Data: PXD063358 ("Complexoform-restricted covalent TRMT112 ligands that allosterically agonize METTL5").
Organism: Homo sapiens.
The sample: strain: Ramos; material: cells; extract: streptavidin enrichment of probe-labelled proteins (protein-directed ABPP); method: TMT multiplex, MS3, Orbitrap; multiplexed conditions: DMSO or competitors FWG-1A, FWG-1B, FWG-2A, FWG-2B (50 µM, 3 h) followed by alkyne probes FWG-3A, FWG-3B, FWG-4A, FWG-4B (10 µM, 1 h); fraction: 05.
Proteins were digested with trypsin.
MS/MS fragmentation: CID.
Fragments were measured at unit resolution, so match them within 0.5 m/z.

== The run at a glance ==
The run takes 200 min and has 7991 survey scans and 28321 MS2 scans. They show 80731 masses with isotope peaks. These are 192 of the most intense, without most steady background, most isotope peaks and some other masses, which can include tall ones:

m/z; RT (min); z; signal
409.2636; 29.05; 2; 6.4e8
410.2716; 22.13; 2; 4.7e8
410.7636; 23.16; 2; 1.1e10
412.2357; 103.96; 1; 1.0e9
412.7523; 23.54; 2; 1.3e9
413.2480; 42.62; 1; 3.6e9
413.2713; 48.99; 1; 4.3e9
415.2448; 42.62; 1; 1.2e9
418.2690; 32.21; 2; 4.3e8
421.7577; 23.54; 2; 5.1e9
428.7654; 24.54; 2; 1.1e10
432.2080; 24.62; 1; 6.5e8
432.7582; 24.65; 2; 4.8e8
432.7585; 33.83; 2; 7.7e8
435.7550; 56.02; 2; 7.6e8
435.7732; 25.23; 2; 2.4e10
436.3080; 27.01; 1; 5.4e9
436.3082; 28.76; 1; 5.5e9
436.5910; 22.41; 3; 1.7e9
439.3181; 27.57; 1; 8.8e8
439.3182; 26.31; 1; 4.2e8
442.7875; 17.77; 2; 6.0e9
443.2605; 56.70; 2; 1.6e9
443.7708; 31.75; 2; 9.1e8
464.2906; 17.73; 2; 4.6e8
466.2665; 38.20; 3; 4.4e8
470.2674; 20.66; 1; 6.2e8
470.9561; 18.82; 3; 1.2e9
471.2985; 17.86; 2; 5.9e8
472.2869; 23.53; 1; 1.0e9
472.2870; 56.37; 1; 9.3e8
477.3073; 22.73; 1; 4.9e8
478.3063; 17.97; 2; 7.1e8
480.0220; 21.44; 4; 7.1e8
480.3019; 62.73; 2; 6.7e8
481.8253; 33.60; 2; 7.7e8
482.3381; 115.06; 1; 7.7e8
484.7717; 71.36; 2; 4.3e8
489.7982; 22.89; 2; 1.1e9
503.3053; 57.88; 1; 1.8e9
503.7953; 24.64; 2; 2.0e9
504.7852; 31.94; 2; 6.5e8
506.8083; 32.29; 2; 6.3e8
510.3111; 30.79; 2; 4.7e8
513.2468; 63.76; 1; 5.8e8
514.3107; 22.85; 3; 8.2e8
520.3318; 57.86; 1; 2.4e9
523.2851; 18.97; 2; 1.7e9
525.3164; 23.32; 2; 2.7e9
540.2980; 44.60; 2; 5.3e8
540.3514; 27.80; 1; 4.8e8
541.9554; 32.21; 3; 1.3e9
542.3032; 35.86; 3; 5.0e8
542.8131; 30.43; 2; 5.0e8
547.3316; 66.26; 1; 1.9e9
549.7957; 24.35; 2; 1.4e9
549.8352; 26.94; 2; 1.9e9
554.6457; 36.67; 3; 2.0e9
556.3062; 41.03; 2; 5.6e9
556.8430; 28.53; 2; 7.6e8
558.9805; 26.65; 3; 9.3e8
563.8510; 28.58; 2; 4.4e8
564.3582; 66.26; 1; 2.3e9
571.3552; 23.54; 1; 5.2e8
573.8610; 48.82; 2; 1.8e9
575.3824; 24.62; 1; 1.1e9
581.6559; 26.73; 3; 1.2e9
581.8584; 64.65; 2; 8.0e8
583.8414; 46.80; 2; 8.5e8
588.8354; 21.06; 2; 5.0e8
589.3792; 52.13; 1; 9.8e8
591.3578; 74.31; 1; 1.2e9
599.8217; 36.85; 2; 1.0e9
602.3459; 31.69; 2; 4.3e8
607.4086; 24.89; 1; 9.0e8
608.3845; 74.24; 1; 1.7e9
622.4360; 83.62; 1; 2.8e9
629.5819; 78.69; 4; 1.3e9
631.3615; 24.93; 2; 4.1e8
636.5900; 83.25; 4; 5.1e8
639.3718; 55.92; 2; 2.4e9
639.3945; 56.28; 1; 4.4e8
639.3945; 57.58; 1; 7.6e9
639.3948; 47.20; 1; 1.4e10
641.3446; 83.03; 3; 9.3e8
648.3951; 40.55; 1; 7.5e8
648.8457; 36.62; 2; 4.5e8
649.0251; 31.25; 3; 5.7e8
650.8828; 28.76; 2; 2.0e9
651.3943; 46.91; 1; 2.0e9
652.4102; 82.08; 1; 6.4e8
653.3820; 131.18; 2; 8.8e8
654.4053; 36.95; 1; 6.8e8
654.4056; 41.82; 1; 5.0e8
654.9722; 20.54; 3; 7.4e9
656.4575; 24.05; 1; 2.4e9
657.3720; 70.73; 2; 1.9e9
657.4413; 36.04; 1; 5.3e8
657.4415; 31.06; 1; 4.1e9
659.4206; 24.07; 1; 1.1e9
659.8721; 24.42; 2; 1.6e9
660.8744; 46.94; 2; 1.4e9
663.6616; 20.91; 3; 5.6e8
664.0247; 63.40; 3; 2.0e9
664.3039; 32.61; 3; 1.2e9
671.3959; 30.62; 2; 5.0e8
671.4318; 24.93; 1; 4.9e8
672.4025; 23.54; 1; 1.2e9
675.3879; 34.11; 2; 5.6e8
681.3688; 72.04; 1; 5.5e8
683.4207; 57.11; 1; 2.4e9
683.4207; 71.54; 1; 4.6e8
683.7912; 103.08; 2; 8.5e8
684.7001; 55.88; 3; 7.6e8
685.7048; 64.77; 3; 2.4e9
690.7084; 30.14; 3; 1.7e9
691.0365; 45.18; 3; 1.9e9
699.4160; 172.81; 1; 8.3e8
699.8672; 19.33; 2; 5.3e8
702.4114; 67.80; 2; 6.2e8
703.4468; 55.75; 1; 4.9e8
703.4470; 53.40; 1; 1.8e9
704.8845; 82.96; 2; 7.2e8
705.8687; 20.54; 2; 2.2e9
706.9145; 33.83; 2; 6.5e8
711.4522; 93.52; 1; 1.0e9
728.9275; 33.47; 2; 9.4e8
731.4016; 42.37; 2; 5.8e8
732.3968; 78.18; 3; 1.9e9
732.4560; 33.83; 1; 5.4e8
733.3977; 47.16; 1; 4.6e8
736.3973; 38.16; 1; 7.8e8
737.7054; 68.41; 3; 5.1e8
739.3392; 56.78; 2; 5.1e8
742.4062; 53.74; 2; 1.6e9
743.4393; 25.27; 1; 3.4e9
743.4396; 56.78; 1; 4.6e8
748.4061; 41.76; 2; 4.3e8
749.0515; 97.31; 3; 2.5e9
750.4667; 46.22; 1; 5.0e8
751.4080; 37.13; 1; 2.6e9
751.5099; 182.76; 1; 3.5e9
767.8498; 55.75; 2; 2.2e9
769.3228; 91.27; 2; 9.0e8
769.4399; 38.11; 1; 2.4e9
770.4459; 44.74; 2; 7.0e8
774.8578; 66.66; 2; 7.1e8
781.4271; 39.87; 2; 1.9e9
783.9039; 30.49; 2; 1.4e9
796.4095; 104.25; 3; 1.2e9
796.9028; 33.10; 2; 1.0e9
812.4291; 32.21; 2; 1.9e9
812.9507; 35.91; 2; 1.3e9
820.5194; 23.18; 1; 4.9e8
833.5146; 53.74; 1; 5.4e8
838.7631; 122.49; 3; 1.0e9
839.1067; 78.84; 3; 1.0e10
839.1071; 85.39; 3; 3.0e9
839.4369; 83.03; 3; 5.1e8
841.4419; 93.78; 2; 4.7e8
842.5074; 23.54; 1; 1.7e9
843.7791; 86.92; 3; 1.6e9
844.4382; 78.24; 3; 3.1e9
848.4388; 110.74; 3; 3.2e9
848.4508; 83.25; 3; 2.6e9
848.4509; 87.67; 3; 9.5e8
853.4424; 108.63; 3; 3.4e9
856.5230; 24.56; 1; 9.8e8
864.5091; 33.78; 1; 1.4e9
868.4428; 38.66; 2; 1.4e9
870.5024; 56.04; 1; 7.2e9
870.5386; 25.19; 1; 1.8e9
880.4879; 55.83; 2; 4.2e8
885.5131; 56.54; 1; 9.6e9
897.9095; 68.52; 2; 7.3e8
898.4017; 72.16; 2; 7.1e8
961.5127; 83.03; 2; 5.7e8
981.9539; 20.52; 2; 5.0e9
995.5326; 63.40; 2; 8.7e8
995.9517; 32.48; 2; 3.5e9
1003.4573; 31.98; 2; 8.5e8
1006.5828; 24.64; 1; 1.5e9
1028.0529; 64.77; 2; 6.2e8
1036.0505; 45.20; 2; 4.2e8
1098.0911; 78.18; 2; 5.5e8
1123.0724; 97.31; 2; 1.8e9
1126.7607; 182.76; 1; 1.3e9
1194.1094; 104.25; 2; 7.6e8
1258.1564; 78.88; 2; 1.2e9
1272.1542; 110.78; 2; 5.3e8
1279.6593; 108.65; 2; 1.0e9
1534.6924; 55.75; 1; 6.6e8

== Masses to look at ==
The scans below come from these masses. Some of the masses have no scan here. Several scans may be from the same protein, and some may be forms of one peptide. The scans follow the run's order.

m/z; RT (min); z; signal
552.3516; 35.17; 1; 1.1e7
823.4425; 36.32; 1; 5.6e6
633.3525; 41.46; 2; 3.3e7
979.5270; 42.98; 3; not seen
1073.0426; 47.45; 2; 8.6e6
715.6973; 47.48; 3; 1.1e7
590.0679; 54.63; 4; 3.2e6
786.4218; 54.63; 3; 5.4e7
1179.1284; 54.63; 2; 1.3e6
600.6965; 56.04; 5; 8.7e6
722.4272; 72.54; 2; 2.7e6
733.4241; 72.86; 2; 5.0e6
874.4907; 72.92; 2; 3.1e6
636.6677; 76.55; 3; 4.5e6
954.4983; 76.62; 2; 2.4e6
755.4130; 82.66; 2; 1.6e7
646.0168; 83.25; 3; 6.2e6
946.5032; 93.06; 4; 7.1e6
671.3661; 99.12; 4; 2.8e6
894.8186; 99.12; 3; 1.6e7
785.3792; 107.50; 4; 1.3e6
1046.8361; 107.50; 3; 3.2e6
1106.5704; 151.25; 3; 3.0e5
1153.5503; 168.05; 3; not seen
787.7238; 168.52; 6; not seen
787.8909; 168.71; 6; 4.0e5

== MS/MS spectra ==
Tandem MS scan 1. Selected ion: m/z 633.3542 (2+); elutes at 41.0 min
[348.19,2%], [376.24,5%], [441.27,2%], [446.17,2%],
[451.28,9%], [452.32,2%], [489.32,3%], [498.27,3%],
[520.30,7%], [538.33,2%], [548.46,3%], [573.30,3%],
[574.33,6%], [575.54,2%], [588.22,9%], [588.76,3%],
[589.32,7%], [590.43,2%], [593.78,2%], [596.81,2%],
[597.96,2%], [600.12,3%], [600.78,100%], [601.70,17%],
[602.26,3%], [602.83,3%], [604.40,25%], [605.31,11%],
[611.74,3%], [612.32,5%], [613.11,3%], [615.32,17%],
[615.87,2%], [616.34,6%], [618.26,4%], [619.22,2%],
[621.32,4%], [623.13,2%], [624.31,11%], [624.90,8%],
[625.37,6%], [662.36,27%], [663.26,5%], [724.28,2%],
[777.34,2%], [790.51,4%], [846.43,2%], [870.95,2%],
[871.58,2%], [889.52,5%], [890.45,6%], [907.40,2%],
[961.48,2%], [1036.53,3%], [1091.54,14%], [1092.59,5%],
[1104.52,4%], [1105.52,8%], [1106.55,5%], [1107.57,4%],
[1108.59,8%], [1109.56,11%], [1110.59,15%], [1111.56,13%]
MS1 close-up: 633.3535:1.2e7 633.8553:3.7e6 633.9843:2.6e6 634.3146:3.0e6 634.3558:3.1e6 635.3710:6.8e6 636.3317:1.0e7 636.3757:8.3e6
Plausible peptides:
  (tmtpro)-ALDSVVSDR, confident
Source protein: Diacylglycerol lipase-beta (DAGLB, Q8NCG7)
Assigned peaks: 662.36 = y6, 604.40 = b3, 1091.54 = b8, 624.31 = parent-H2O(2+), 605.31 = b3 isotope, 890.45 = y8, 1092.59 = b8 isotope, 663.26 = y6 isotope, 376.24 = b1, 889.52 = b6, 790.51 = b5, 489.32 = b2, 777.34 = y7, 348.19 = a1, 871.58 = b6-H2O

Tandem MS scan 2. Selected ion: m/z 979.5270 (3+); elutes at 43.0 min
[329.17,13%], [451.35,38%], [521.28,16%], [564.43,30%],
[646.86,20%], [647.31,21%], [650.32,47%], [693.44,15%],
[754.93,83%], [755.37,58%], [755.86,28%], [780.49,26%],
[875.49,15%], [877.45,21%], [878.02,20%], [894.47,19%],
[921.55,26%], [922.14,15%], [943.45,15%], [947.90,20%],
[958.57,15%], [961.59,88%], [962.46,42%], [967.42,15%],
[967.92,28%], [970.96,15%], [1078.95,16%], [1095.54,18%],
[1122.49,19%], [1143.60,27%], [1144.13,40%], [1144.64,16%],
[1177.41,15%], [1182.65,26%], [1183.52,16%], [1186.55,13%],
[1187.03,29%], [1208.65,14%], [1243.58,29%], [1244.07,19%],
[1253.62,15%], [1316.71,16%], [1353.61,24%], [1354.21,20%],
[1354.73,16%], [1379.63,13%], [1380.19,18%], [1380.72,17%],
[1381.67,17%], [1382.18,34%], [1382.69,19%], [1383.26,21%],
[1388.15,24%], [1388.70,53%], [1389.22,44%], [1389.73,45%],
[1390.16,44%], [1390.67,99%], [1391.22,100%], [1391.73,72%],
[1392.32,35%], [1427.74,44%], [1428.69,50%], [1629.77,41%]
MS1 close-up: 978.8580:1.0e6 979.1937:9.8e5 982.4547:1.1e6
Plausible peptides:
  (tmtpro)-SEEPLK(tmtpro)TDSSASNSNSELK(tmtpro) as its M+1 isotope, confident
Source protein: Lysine-specific demethylase 3B (KDM3B, Q7LBC6)
Assigned peaks: 754.93 = b8(2+), 650.32 = b3, 1427.74 = y11, 451.35 = y1, 564.43 = y2, 1187.03 = b17(2+), 1243.58 = b18(2+), 1143.60 = y16(2+), 1182.65 = y8, 780.49 = y4, 877.45 = b11(2+) or y5-NH3, 646.86 = b6(2+), 894.47 = y5, 1122.49 = b16(2+), 1095.54 = y7, 1183.52 = y8 isotope, 1078.95 = b15(2+), 521.28 = b2, 1253.62 = y9, 693.44 = y3, 1208.65 = y17(2+)

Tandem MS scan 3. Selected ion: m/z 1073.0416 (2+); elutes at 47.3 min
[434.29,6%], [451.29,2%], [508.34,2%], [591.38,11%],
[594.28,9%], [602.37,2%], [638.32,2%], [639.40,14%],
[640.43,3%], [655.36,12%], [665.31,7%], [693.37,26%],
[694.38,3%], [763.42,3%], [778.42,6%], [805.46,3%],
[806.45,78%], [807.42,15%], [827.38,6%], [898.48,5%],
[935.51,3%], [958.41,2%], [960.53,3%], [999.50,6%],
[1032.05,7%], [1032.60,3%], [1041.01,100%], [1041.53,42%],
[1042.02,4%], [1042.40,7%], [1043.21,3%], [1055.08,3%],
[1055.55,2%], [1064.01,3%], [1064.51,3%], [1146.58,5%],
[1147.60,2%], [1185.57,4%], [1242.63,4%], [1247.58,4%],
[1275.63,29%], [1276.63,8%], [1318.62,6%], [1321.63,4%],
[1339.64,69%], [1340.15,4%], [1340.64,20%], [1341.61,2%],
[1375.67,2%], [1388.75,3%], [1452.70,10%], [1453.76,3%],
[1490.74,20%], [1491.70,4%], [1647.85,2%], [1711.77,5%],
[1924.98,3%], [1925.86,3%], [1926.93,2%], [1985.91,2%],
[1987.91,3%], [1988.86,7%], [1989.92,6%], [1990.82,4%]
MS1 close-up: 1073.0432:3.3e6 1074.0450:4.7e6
Plausible peptides:
  (tmtpro)-EC(cam)VLPGGETAGDM(ox)GK(tmtpro), confident
Source protein: DNA mismatch repair protein Msh2 (MSH2, P43246)
Assigned peaks: 806.45 = b4, 1339.64 = y11, 693.37 = b3, 1490.74 = b12, 807.42 = b4 isotope, 655.36 = y3, 1452.70 = y12, 594.28 = b2, 665.31 = a3, 778.42 = a4, 827.38 = y5, 1318.62 = b10, 1146.58 = b8, 1711.77 = y14, 898.48 = y6, 1491.70 = b12 isotope, 1321.63 = y11-H2O, 1247.58 = b9, 1185.57 = y9, 1242.63 = y10, 694.38 = b3 isotope, 1453.76 = y12 isotope, 1064.01 = parent-H2O(2+), 960.53 = b6, 508.34 = y2, 451.29 = y1, 1147.60 = b8 isotope, 638.32 = y3-NH3, 1375.67 = b11

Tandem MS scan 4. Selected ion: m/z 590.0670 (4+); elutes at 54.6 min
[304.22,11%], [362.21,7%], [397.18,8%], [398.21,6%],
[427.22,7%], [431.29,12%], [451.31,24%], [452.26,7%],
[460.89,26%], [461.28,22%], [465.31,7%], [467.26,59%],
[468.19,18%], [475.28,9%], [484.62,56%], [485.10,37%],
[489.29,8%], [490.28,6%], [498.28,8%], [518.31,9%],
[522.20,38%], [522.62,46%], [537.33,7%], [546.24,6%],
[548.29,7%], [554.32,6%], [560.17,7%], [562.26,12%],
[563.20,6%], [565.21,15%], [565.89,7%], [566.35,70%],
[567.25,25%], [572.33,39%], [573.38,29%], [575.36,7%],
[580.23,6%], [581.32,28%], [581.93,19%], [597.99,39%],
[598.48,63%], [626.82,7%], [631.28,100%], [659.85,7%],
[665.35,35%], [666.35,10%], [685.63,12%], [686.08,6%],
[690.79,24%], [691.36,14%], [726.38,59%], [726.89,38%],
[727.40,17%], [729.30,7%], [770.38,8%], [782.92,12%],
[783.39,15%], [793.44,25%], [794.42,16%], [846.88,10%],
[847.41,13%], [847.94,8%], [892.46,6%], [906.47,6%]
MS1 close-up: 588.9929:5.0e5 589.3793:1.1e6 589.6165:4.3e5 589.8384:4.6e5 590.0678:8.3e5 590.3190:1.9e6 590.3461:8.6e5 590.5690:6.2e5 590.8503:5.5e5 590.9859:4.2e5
Plausible peptides:
  (tmtpro)-RPGQAPPDQEALQVVYER, confident
Source protein: ADP-ribosylation factor-binding protein GGA2 (GGA2, Q9UJY4)
Assigned peaks: 566.35 = y4, 726.38 = b11(2+), 467.26 = y3, 665.35 = y5, 793.44 = y6, 567.25 = y4 isotope, 690.79 = b10(2+), 461.28 = b1, 468.19 = y3 isotope, 794.42 = y6 isotope, 783.39 = b12(2+), 847.41 = b13(2+), 562.26 = b8(2+), 304.22 = y2, 666.35 = y5 isotope, 397.18 = y6(2+), 489.29 = y8(2+), 548.29 = y4-H2O, 906.47 = y7

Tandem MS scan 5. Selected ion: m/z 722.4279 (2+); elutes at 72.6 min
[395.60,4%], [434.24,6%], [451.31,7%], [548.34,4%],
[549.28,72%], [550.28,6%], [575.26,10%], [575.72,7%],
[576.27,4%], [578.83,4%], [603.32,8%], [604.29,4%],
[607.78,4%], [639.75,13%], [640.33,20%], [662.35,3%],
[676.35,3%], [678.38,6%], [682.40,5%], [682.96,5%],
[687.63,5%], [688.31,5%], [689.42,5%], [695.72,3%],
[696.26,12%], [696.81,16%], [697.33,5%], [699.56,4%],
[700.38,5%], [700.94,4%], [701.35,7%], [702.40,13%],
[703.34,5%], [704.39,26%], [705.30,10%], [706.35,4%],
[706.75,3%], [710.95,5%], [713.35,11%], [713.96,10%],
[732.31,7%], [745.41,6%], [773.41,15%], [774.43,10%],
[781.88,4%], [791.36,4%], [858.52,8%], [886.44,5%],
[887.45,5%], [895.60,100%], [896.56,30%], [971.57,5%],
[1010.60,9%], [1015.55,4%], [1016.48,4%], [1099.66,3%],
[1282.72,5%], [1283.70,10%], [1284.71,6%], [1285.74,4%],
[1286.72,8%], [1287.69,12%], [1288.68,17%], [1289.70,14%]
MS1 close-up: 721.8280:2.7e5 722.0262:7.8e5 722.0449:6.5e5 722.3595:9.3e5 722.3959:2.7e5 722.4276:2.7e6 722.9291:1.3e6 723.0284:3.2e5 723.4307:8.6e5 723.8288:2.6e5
Plausible peptides:
  (tmtpro)-EDPVLLQGIR, confident
Source protein: Lysine-specific demethylase 3B (KDM3B, Q7LBC6)
Assigned peaks: 895.60 = y8, 549.28 = b2, 896.56 = y8 isotope, 713.35 = parent-H2O(2+), 1010.60 = y9, 858.52 = b5, 550.28 = b2 isotope, 434.24 = b1, 745.41 = b4, 682.40 = y6-NH3, 971.57 = b6, 699.56 = y6, 1099.66 = b7

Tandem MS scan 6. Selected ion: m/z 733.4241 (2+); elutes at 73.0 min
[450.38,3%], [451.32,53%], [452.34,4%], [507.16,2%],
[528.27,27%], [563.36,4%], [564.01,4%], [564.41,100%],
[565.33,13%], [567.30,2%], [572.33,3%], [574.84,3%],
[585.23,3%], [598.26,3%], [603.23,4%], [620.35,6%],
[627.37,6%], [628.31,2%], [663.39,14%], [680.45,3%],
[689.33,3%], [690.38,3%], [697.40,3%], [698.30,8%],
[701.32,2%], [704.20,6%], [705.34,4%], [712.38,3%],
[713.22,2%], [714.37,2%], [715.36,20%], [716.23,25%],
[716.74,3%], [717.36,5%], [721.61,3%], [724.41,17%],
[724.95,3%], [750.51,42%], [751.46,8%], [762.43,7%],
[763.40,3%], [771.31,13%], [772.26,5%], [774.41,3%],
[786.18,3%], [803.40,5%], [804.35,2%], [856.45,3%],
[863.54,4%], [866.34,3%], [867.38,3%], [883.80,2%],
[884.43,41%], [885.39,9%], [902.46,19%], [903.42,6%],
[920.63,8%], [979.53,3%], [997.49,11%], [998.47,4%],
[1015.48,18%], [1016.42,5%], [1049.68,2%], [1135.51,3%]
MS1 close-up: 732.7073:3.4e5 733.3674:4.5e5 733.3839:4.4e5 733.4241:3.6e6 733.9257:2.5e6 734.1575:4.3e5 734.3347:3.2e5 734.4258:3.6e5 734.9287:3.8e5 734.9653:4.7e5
Plausible peptides:
  SSLEEGISVLK(tmtpro), confident
Source protein: 5-taurinomethyluridine-[tRNA] synthase subunit MTO1, mitochondrial (MTO1, Q9Y2Z2)
Assigned peaks: 564.41 = y2, 451.32 = y1, 750.51 = y4, 884.43 = b9-H2O, 528.27 = b5-H2O, 716.23 = b7, 902.46 = b9, 1015.48 = b10, 724.41 = parent-H2O(2+), 663.39 = y3, 565.33 = y2 isotope, 997.49 = b10-H2O, 885.39 = b9-H2O isotope, 751.46 = y4 isotope, 698.30 = b7-H2O, 920.63 = y6, 903.42 = b9 isotope, 1016.42 = b10 isotope, 803.40 = b8, 998.47 = b10-H2O isotope, 863.54 = y5, 452.34 = y1 isotope, 603.23 = b6, 585.23 = b6-H2O, 804.35 = b8 isotope, 1049.68 = y7

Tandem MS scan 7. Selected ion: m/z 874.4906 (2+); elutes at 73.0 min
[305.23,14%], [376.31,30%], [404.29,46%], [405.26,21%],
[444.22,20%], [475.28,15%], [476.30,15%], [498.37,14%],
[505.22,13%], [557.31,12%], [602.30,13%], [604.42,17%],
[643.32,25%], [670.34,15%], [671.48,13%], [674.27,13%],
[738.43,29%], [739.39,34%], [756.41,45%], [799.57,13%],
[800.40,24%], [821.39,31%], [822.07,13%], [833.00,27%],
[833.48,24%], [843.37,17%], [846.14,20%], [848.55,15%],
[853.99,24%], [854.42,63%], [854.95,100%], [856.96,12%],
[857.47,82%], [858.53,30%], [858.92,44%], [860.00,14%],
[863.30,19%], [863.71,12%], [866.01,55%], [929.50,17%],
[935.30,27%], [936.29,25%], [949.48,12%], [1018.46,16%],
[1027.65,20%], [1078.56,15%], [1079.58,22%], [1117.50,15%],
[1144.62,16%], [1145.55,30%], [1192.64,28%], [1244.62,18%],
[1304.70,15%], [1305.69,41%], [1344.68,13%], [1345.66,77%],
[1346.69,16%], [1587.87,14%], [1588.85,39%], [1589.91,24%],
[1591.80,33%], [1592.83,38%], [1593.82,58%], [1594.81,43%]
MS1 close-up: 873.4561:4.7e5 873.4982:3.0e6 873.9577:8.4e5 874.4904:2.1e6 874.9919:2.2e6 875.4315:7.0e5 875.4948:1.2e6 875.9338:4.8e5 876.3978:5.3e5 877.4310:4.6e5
Plausible peptides:
  (tmtpro)-VTVSEEEILPATR, probable
Source protein: Beta/gamma crystallin domain-containing protein 1 (CRYBG1, Q9Y4K1)
Assigned peaks: 404.29 = b1, 376.31 = a1, 444.22 = y4, 604.42 = b3, 1144.62 = y10, 1078.56 = b7, 670.34 = y6, 1304.70 = b9, 1344.68 = y12, 505.22 = b2, 799.57 = y7, 949.48 = b6, 557.31 = y5

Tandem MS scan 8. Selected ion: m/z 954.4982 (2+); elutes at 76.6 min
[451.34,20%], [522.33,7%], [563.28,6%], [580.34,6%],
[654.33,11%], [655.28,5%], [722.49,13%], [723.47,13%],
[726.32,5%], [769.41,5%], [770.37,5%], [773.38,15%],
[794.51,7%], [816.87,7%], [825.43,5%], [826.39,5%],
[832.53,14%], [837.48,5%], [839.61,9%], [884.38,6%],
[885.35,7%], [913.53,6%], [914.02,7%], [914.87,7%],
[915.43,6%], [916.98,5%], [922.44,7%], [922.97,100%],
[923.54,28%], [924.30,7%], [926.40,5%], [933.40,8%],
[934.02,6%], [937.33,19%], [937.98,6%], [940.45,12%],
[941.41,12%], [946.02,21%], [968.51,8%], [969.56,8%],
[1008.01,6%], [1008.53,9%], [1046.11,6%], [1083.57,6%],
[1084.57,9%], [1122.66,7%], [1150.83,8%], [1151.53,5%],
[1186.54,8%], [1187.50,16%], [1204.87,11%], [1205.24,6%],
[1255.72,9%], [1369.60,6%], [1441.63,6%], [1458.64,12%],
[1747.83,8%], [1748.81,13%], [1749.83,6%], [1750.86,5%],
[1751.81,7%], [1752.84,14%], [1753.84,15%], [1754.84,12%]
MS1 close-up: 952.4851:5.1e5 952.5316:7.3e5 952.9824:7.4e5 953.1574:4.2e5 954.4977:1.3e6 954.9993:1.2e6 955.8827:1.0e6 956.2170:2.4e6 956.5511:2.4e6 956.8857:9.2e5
Plausible peptides:
  (tmtpro)-YEEVDMDSLAK(tmtpro), probable
Source protein: 5-taurinomethyluridine-[tRNA] synthase subunit MTO1, mitochondrial (MTO1, Q9Y2Z2)
Assigned peaks: 451.34 = y1, 722.49 = y4, 940.45 = b5, 1255.72 = b8-H2O, 968.51 = y6, 1186.54 = b7, 522.33 = y2, 922.44 = b5-H2O, 1083.57 = y7, 825.43 = b4, 726.32 = b3, 837.48 = y5

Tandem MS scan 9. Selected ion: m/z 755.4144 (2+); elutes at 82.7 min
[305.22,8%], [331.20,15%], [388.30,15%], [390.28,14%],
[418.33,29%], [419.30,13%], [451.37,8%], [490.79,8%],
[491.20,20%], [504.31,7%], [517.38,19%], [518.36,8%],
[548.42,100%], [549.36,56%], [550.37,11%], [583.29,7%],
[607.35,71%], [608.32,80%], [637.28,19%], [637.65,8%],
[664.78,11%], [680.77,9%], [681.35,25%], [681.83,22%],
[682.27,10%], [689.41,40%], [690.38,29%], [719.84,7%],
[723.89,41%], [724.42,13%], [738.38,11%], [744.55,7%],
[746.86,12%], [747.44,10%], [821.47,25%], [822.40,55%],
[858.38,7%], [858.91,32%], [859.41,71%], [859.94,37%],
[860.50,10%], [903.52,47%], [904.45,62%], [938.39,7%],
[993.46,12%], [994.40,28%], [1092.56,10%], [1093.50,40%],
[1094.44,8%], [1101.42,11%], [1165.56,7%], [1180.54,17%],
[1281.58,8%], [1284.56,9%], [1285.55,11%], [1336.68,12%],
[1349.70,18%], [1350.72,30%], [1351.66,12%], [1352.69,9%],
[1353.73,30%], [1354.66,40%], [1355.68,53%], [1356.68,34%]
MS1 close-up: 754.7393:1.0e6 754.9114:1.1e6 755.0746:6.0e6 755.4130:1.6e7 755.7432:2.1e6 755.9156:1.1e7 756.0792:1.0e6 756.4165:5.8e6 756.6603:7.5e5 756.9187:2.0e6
Plausible peptides:
  (tmtpro)-LVGDVDFEGVR, probable
Source protein: Bifunctional methylenetetrahydrofolate dehydrogenase/cyclohydrolase, mitochondrial (MTHFD2, P13995)
Assigned peaks: 607.35 = y5, 903.52 = b6, 689.41 = b4, 418.33 = b1, 821.47 = y7, 517.38 = b2, 331.20 = y3, 390.28 = a1, 993.46 = y9, 1092.56 = y10, 518.36 = b2 isotope

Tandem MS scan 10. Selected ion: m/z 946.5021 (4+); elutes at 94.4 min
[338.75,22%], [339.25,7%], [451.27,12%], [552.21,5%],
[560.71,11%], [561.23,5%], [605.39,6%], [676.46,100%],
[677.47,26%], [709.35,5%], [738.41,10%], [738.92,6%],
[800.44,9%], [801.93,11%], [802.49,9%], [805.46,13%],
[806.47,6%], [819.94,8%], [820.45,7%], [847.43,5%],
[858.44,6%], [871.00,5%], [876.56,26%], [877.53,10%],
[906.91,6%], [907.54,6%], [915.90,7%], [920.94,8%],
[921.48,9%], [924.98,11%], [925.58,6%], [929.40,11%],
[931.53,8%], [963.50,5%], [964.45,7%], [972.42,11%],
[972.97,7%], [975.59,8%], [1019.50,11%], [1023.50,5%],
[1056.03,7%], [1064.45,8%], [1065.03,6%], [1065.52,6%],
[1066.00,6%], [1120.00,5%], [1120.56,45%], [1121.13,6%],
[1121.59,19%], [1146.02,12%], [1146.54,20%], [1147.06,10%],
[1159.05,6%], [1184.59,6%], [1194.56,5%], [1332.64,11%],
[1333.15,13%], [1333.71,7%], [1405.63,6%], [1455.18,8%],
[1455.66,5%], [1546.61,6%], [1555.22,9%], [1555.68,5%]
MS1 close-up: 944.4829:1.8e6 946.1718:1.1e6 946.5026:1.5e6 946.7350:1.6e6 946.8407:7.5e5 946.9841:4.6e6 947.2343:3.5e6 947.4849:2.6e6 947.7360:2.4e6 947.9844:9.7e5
Plausible peptides:
  (tmtpro)-QSRISEISMEVAEQGRGTTMTPPADLIEK(tmtpro), probable
Source protein: Laminin subunit alpha-2 (LAMA2, P24043)
Assigned peaks: 676.46 = b3, 876.56 = b5, 677.47 = b3 isotope, 338.75 = b3(2+), 1333.15 = y22(2+), 451.27 = y1, 877.53 = b5 isotope, 921.48 = y5, 975.59 = b15(2+) or y6-NH3, 858.44 = b5-H2O

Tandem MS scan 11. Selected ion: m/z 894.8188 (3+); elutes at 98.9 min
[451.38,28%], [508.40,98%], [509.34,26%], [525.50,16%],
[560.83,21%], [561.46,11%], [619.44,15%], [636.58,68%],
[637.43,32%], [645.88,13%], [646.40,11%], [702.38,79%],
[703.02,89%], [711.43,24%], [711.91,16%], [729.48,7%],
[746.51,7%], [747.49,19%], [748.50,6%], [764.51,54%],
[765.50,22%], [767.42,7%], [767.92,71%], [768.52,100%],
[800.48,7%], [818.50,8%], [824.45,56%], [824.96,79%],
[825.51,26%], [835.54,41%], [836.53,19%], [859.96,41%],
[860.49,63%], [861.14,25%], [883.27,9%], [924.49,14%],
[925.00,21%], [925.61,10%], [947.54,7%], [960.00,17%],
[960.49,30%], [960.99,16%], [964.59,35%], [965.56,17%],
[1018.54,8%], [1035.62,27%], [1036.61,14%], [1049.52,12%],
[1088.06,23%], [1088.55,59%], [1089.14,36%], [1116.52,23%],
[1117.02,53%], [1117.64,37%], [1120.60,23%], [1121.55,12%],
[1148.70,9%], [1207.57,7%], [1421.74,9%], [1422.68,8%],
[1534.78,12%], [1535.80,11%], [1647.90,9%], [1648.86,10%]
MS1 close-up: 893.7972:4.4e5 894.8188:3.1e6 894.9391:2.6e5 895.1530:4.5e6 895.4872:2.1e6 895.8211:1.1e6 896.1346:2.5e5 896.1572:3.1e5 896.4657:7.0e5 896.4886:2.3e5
Plausible peptides:
  (tmtpro)-EGTQEEAASTLLLAEAQQGK(tmtpro), confident
Source protein: GH3 domain-containing protein (GHDC, Q8N2G8)
Assigned peaks: 508.40 = y2, 702.38 = b4-H2O or b11-H2O(2+), 767.92 = b12(2+), 636.58 = y3, 1088.55 = b18(2+), 824.45 = b13(2+), 764.51 = y4, 1117.02 = b19(2+), 835.54 = y5, 859.96 = b14(2+), 964.59 = y6, 637.43 = y3 isotope, 451.38 = y1, 1035.62 = y7, 509.34 = y2 isotope, 711.43 = b11(2+), 1120.60 = b8, 765.50 = y4 isotope, 560.83 = b8(2+), 836.53 = y5 isotope, 747.49 = y4-NH3, 965.56 = y6 isotope, 960.00 = b16(2+), 525.50 = b7(2+), 619.44 = y3-NH3, 924.49 = b15(2+), 1036.61 = y7 isotope, 645.88 = b10-H2O(2+), 1121.55 = b8 isotope, 1049.52 = b7, 1534.78 = b12, 1535.80 = b12 isotope, 1648.86 = b13 isotope, 1421.74 = b11, 1148.70 = y8, 1647.90 = b13, 1422.68 = b11 isotope, 818.50 = y5-NH3, 1018.54 = y7-NH3, 1207.57 = b9, 729.48 = y11-H2O(2+), 746.51 = y4-H2O, 947.54 = y6-NH3, 748.50 = y4-NH3 isotope

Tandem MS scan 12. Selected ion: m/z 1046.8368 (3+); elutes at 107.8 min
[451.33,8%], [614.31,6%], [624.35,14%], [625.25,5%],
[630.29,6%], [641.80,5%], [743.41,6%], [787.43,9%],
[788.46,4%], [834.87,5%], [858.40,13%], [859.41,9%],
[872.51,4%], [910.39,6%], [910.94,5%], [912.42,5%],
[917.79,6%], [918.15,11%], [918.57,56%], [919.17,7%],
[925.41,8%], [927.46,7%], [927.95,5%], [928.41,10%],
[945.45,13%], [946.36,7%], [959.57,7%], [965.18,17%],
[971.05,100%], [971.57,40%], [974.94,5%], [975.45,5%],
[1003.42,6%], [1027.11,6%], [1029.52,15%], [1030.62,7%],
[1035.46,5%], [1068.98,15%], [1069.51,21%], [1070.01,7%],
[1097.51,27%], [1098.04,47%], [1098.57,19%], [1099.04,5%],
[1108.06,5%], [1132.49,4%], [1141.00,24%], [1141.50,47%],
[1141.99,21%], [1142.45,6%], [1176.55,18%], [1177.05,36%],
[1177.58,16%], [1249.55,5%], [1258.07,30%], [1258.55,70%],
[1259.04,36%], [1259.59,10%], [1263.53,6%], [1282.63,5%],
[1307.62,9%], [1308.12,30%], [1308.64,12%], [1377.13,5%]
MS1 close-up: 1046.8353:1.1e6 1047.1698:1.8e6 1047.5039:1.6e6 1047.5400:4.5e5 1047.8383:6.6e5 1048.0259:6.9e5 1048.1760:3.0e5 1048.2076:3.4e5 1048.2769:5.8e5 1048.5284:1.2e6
Plausible peptides:
  LDPAQVYASGPNAWDTAVHDASEEYK(tmtpro), confident
Source protein: Transmembrane protein 222 (TMEM222, Q9H0R3)
Assigned peaks: 971.05 = y24(3+), 1258.55 = y20(2+), 1141.50 = y18(2+), 1177.05 = y19(2+), 1308.12 = y21(2+), 1097.51 = y17(2+), 1068.98 = y16(2+), 624.35 = b6, 945.45 = b9, 858.40 = b8, 787.43 = b7, 859.41 = b8 isotope, 451.33 = y1, 959.57 = y5, 946.36 = b9 isotope, 927.46 = b9-H2O, 743.41 = y3, 614.31 = y2, 927.95 = y13(2+), 625.25 = b6 isotope, 641.80 = y8(2+), 1282.63 = y8, 788.46 = b7 isotope, 872.51 = y4

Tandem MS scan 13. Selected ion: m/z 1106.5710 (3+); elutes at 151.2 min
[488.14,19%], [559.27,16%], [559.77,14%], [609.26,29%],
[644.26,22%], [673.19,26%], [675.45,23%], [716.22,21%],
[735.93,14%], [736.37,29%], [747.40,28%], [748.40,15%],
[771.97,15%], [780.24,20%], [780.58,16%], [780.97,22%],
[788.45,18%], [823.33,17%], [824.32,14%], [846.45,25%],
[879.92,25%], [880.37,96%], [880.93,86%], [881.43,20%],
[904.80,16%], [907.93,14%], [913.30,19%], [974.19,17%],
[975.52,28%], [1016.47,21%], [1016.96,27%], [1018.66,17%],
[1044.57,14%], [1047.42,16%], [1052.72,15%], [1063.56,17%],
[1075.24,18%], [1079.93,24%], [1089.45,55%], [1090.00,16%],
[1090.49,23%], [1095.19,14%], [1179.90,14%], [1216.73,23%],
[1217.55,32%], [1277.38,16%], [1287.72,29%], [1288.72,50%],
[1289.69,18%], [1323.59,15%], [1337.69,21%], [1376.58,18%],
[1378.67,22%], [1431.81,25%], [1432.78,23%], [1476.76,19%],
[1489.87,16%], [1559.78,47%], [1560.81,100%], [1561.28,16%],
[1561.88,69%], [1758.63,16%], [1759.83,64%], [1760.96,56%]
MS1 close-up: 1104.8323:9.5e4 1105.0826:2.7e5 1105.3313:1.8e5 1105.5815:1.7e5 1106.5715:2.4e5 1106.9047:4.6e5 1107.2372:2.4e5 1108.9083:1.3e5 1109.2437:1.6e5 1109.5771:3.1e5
Plausible peptides:
  (tmtpro)-EAGLLEEAVAGSGAPGEVDSAGAEVTSALLSR, probable
Source protein: Transcription initiation factor TFIID subunit 5 (TAF5, Q15542)
Assigned peaks: 880.37 = y18(2+), 1559.78 = b14, 1287.72 = b10, 975.52 = y9, 747.40 = y7, 1431.81 = b12, 846.45 = y8, 675.45 = b4, 1432.78 = b12 isotope, 1216.73 = b9, 1378.67 = y29(2+), 1016.47 = y22(2+), 788.45 = b5, 1376.58 = y14, 1063.56 = b20-H2O(2+), 559.27 = y5, 780.58 = b14(2+), 748.40 = y7 isotope

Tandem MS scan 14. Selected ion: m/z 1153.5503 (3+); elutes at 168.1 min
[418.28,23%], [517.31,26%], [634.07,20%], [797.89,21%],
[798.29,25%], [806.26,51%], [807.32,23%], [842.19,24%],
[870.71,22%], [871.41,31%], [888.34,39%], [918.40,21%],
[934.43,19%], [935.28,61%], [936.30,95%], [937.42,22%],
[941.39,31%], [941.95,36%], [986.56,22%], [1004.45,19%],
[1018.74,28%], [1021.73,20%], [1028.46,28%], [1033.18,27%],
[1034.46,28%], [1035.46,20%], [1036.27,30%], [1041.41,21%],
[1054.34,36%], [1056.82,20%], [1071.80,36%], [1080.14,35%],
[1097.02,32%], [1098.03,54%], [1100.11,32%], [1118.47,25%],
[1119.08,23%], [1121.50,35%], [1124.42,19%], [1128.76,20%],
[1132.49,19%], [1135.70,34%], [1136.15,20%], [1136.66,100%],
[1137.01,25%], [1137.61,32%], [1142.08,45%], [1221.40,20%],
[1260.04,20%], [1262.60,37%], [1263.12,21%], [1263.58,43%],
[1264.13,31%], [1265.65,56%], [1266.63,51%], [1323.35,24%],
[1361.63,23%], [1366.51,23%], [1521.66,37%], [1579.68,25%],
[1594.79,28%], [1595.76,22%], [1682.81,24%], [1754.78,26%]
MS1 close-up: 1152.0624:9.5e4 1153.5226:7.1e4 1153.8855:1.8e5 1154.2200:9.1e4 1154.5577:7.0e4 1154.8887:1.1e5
Plausible peptides:
  (tmtpro)-GTM(ox)SLQDVLTDLSAESEVLDVEC(cam)EVQDR, probable
Source protein: Diacylglycerol lipase-beta (DAGLB, Q8NCG7)
Assigned peaks: 935.28 = y7, 1265.65 = b9, 806.26 = y6, 1266.63 = b9 isotope, 1521.66 = b25(2+), 941.95 = b15(2+), 1594.79 = b12, 1034.46 = y8, 517.31 = y4, 1366.51 = b10, 418.28 = y3, 1361.63 = y11, 807.32 = y6 isotope, 1595.76 = b12 isotope, 918.40 = y7-NH3, 797.89 = b12(2+), 1263.12 = b21(2+), 1132.49 = y9-NH3

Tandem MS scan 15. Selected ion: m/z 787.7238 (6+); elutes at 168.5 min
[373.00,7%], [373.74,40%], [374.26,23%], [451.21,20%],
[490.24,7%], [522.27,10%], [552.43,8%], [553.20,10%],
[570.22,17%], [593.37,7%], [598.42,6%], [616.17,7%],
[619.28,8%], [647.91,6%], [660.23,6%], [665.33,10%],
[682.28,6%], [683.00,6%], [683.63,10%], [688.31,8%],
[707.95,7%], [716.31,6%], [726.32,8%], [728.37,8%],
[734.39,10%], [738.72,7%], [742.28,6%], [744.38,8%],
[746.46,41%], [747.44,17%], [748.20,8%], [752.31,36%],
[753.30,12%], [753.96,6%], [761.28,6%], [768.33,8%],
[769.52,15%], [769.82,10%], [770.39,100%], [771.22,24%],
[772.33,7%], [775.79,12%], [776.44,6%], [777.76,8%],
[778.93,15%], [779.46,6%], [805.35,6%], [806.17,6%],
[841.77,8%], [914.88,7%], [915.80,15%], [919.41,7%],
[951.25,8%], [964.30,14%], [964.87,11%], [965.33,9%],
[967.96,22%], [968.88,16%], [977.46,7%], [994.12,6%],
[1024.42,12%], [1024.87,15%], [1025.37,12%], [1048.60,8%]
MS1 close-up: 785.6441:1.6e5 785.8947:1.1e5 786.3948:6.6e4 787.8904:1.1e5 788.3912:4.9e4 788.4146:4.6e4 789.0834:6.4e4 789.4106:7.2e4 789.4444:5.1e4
Plausible peptides:
  (tmtpro)-GQEEGGGWDVEEDLELPPELDISPGAAGGAEDGFFVPPTK(tmtpro) as its M+1 isotope, probable
Source protein: Coatomer subunit alpha (COPA, P53621)
Assigned peaks: 746.46 = y4, 373.74 = y4(2+), 451.21 = y1, 747.44 = y4 isotope, 728.37 = y4-H2O, 619.28 = b3, 552.43 = y2, 919.41 = b7, 490.24 = b2, 805.35 = b5

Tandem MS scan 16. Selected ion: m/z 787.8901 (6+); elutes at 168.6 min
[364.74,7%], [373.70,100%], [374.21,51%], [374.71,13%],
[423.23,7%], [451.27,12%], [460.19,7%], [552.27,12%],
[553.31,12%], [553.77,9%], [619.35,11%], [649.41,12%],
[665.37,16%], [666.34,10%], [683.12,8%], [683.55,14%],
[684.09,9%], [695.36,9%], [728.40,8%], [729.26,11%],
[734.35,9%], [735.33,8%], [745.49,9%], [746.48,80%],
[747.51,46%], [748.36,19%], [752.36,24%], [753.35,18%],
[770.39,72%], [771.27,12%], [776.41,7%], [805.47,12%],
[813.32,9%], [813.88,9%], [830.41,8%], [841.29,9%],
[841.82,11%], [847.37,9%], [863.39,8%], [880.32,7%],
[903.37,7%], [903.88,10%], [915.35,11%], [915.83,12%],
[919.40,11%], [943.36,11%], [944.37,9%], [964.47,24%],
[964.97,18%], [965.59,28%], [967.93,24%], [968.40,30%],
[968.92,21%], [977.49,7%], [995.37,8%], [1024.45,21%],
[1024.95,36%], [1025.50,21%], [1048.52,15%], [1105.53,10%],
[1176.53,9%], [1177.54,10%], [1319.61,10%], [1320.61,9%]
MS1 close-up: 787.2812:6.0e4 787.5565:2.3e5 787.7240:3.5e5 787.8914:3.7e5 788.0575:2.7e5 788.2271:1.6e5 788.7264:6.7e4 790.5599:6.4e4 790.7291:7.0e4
Plausible peptides:
  (tmtpro)-GQEEGGGWDVEEDLELPPELDISPGAAGGAEDGFFVPPTK(tmtpro) as its M+2 isotope, probable
Source protein: Coatomer subunit alpha (COPA, P53621)
Assigned peaks: 373.70 = y4(2+), 746.48 = y4, 747.51 = y4 isotope, 451.27 = y1, 552.27 = y2, 649.41 = y3, 805.47 = b5, 919.40 = b7, 619.35 = b3, 1105.53 = b8, 1319.61 = b10, 1320.61 = b10 isotope, 728.40 = y4-H2O, 364.74 = y4-H2O(2+), 423.23 = y5(2+), 903.37 = b14(2+), 460.19 = b7(2+)

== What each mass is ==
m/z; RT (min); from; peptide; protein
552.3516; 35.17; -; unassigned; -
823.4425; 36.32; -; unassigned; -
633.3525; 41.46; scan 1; (tmtpro)-ALDSVVSDR; DAGLB
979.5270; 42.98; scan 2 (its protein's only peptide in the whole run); (tmtpro)-SEEPLK(tmtpro)TDSSASNSNSELK(tmtpro) as its M+1 isotope; KDM3B (rests on one peptide)
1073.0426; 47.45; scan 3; (tmtpro)-EC(cam)VLPGGETAGDM(ox)GK(tmtpro); MSH2
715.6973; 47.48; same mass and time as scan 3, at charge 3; (tmtpro)-EC(cam)VLPGGETAGDM(ox)GK(tmtpro); MSH2
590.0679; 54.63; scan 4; (tmtpro)-RPGQAPPDQEALQVVYER; GGA2
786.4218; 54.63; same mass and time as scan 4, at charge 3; (tmtpro)-RPGQAPPDQEALQVVYER; GGA2
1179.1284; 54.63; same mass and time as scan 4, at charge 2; (tmtpro)-RPGQAPPDQEALQVVYER; GGA2
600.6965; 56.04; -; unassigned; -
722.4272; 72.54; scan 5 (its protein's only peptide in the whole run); (tmtpro)-EDPVLLQGIR; KDM3B (rests on one peptide)
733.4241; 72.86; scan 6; SSLEEGISVLK(tmtpro); MTO1
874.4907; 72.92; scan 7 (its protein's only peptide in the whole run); (tmtpro)-VTVSEEEILPATR; CRYBG1 (rests on one peptide)
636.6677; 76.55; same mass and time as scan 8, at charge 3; (tmtpro)-YEEVDMDSLAK(tmtpro); MTO1
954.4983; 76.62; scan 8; (tmtpro)-YEEVDMDSLAK(tmtpro); MTO1
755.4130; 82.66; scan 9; (tmtpro)-LVGDVDFEGVR; MTHFD2
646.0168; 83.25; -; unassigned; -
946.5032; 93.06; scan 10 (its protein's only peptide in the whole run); (tmtpro)-QSRISEISMEVAEQGRGTTMTPPADLIEK(tmtpro); LAMA2 (rests on one peptide)
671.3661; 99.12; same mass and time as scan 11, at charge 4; (tmtpro)-EGTQEEAASTLLLAEAQQGK(tmtpro); GHDC
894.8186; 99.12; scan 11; (tmtpro)-EGTQEEAASTLLLAEAQQGK(tmtpro); GHDC
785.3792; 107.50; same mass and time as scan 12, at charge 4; LDPAQVYASGPNAWDTAVHDASEEYK(tmtpro); TMEM222
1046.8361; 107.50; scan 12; LDPAQVYASGPNAWDTAVHDASEEYK(tmtpro); TMEM222
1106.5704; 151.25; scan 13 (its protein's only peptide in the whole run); (tmtpro)-EAGLLEEAVAGSGAPGEVDSAGAEVTSALLSR; TAF5 (rests on one peptide)
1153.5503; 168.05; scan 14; (tmtpro)-GTM(ox)SLQDVLTDLSAESEVLDVEC(cam)EVQDR; DAGLB
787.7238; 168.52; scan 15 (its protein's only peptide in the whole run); (tmtpro)-GQEEGGGWDVEEDLELPPELDISPGAAGGAEDGFFVPPTK(tmtpro) as its M+1 isotope; COPA (rests on one peptide)
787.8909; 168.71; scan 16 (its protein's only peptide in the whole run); (tmtpro)-GQEEGGGWDVEEDLELPPELDISPGAAGGAEDGFFVPPTK(tmtpro) as its M+2 isotope; COPA (rests on one peptide)

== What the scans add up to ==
- Scans 1 and 14: 2 peptides of Diacylglycerol lipase-beta (DAGLB, Q8NCG7). These scans cover residues 375-402 and 647-655 of its 672 residues.
- Scans 2 and 5: 2 peptides of Lysine-specific demethylase 3B (KDM3B, Q7LBC6). These scans cover residues 102-111 and 1188-1206 of its 1761 residues.
- Scans 6 and 8: 2 peptides of 5-taurinomethyluridine-[tRNA] synthase subunit MTO1, mitochondrial (MTO1, Q9Y2Z2). These scans cover residues 534-544 and 578-588 of its 717 residues.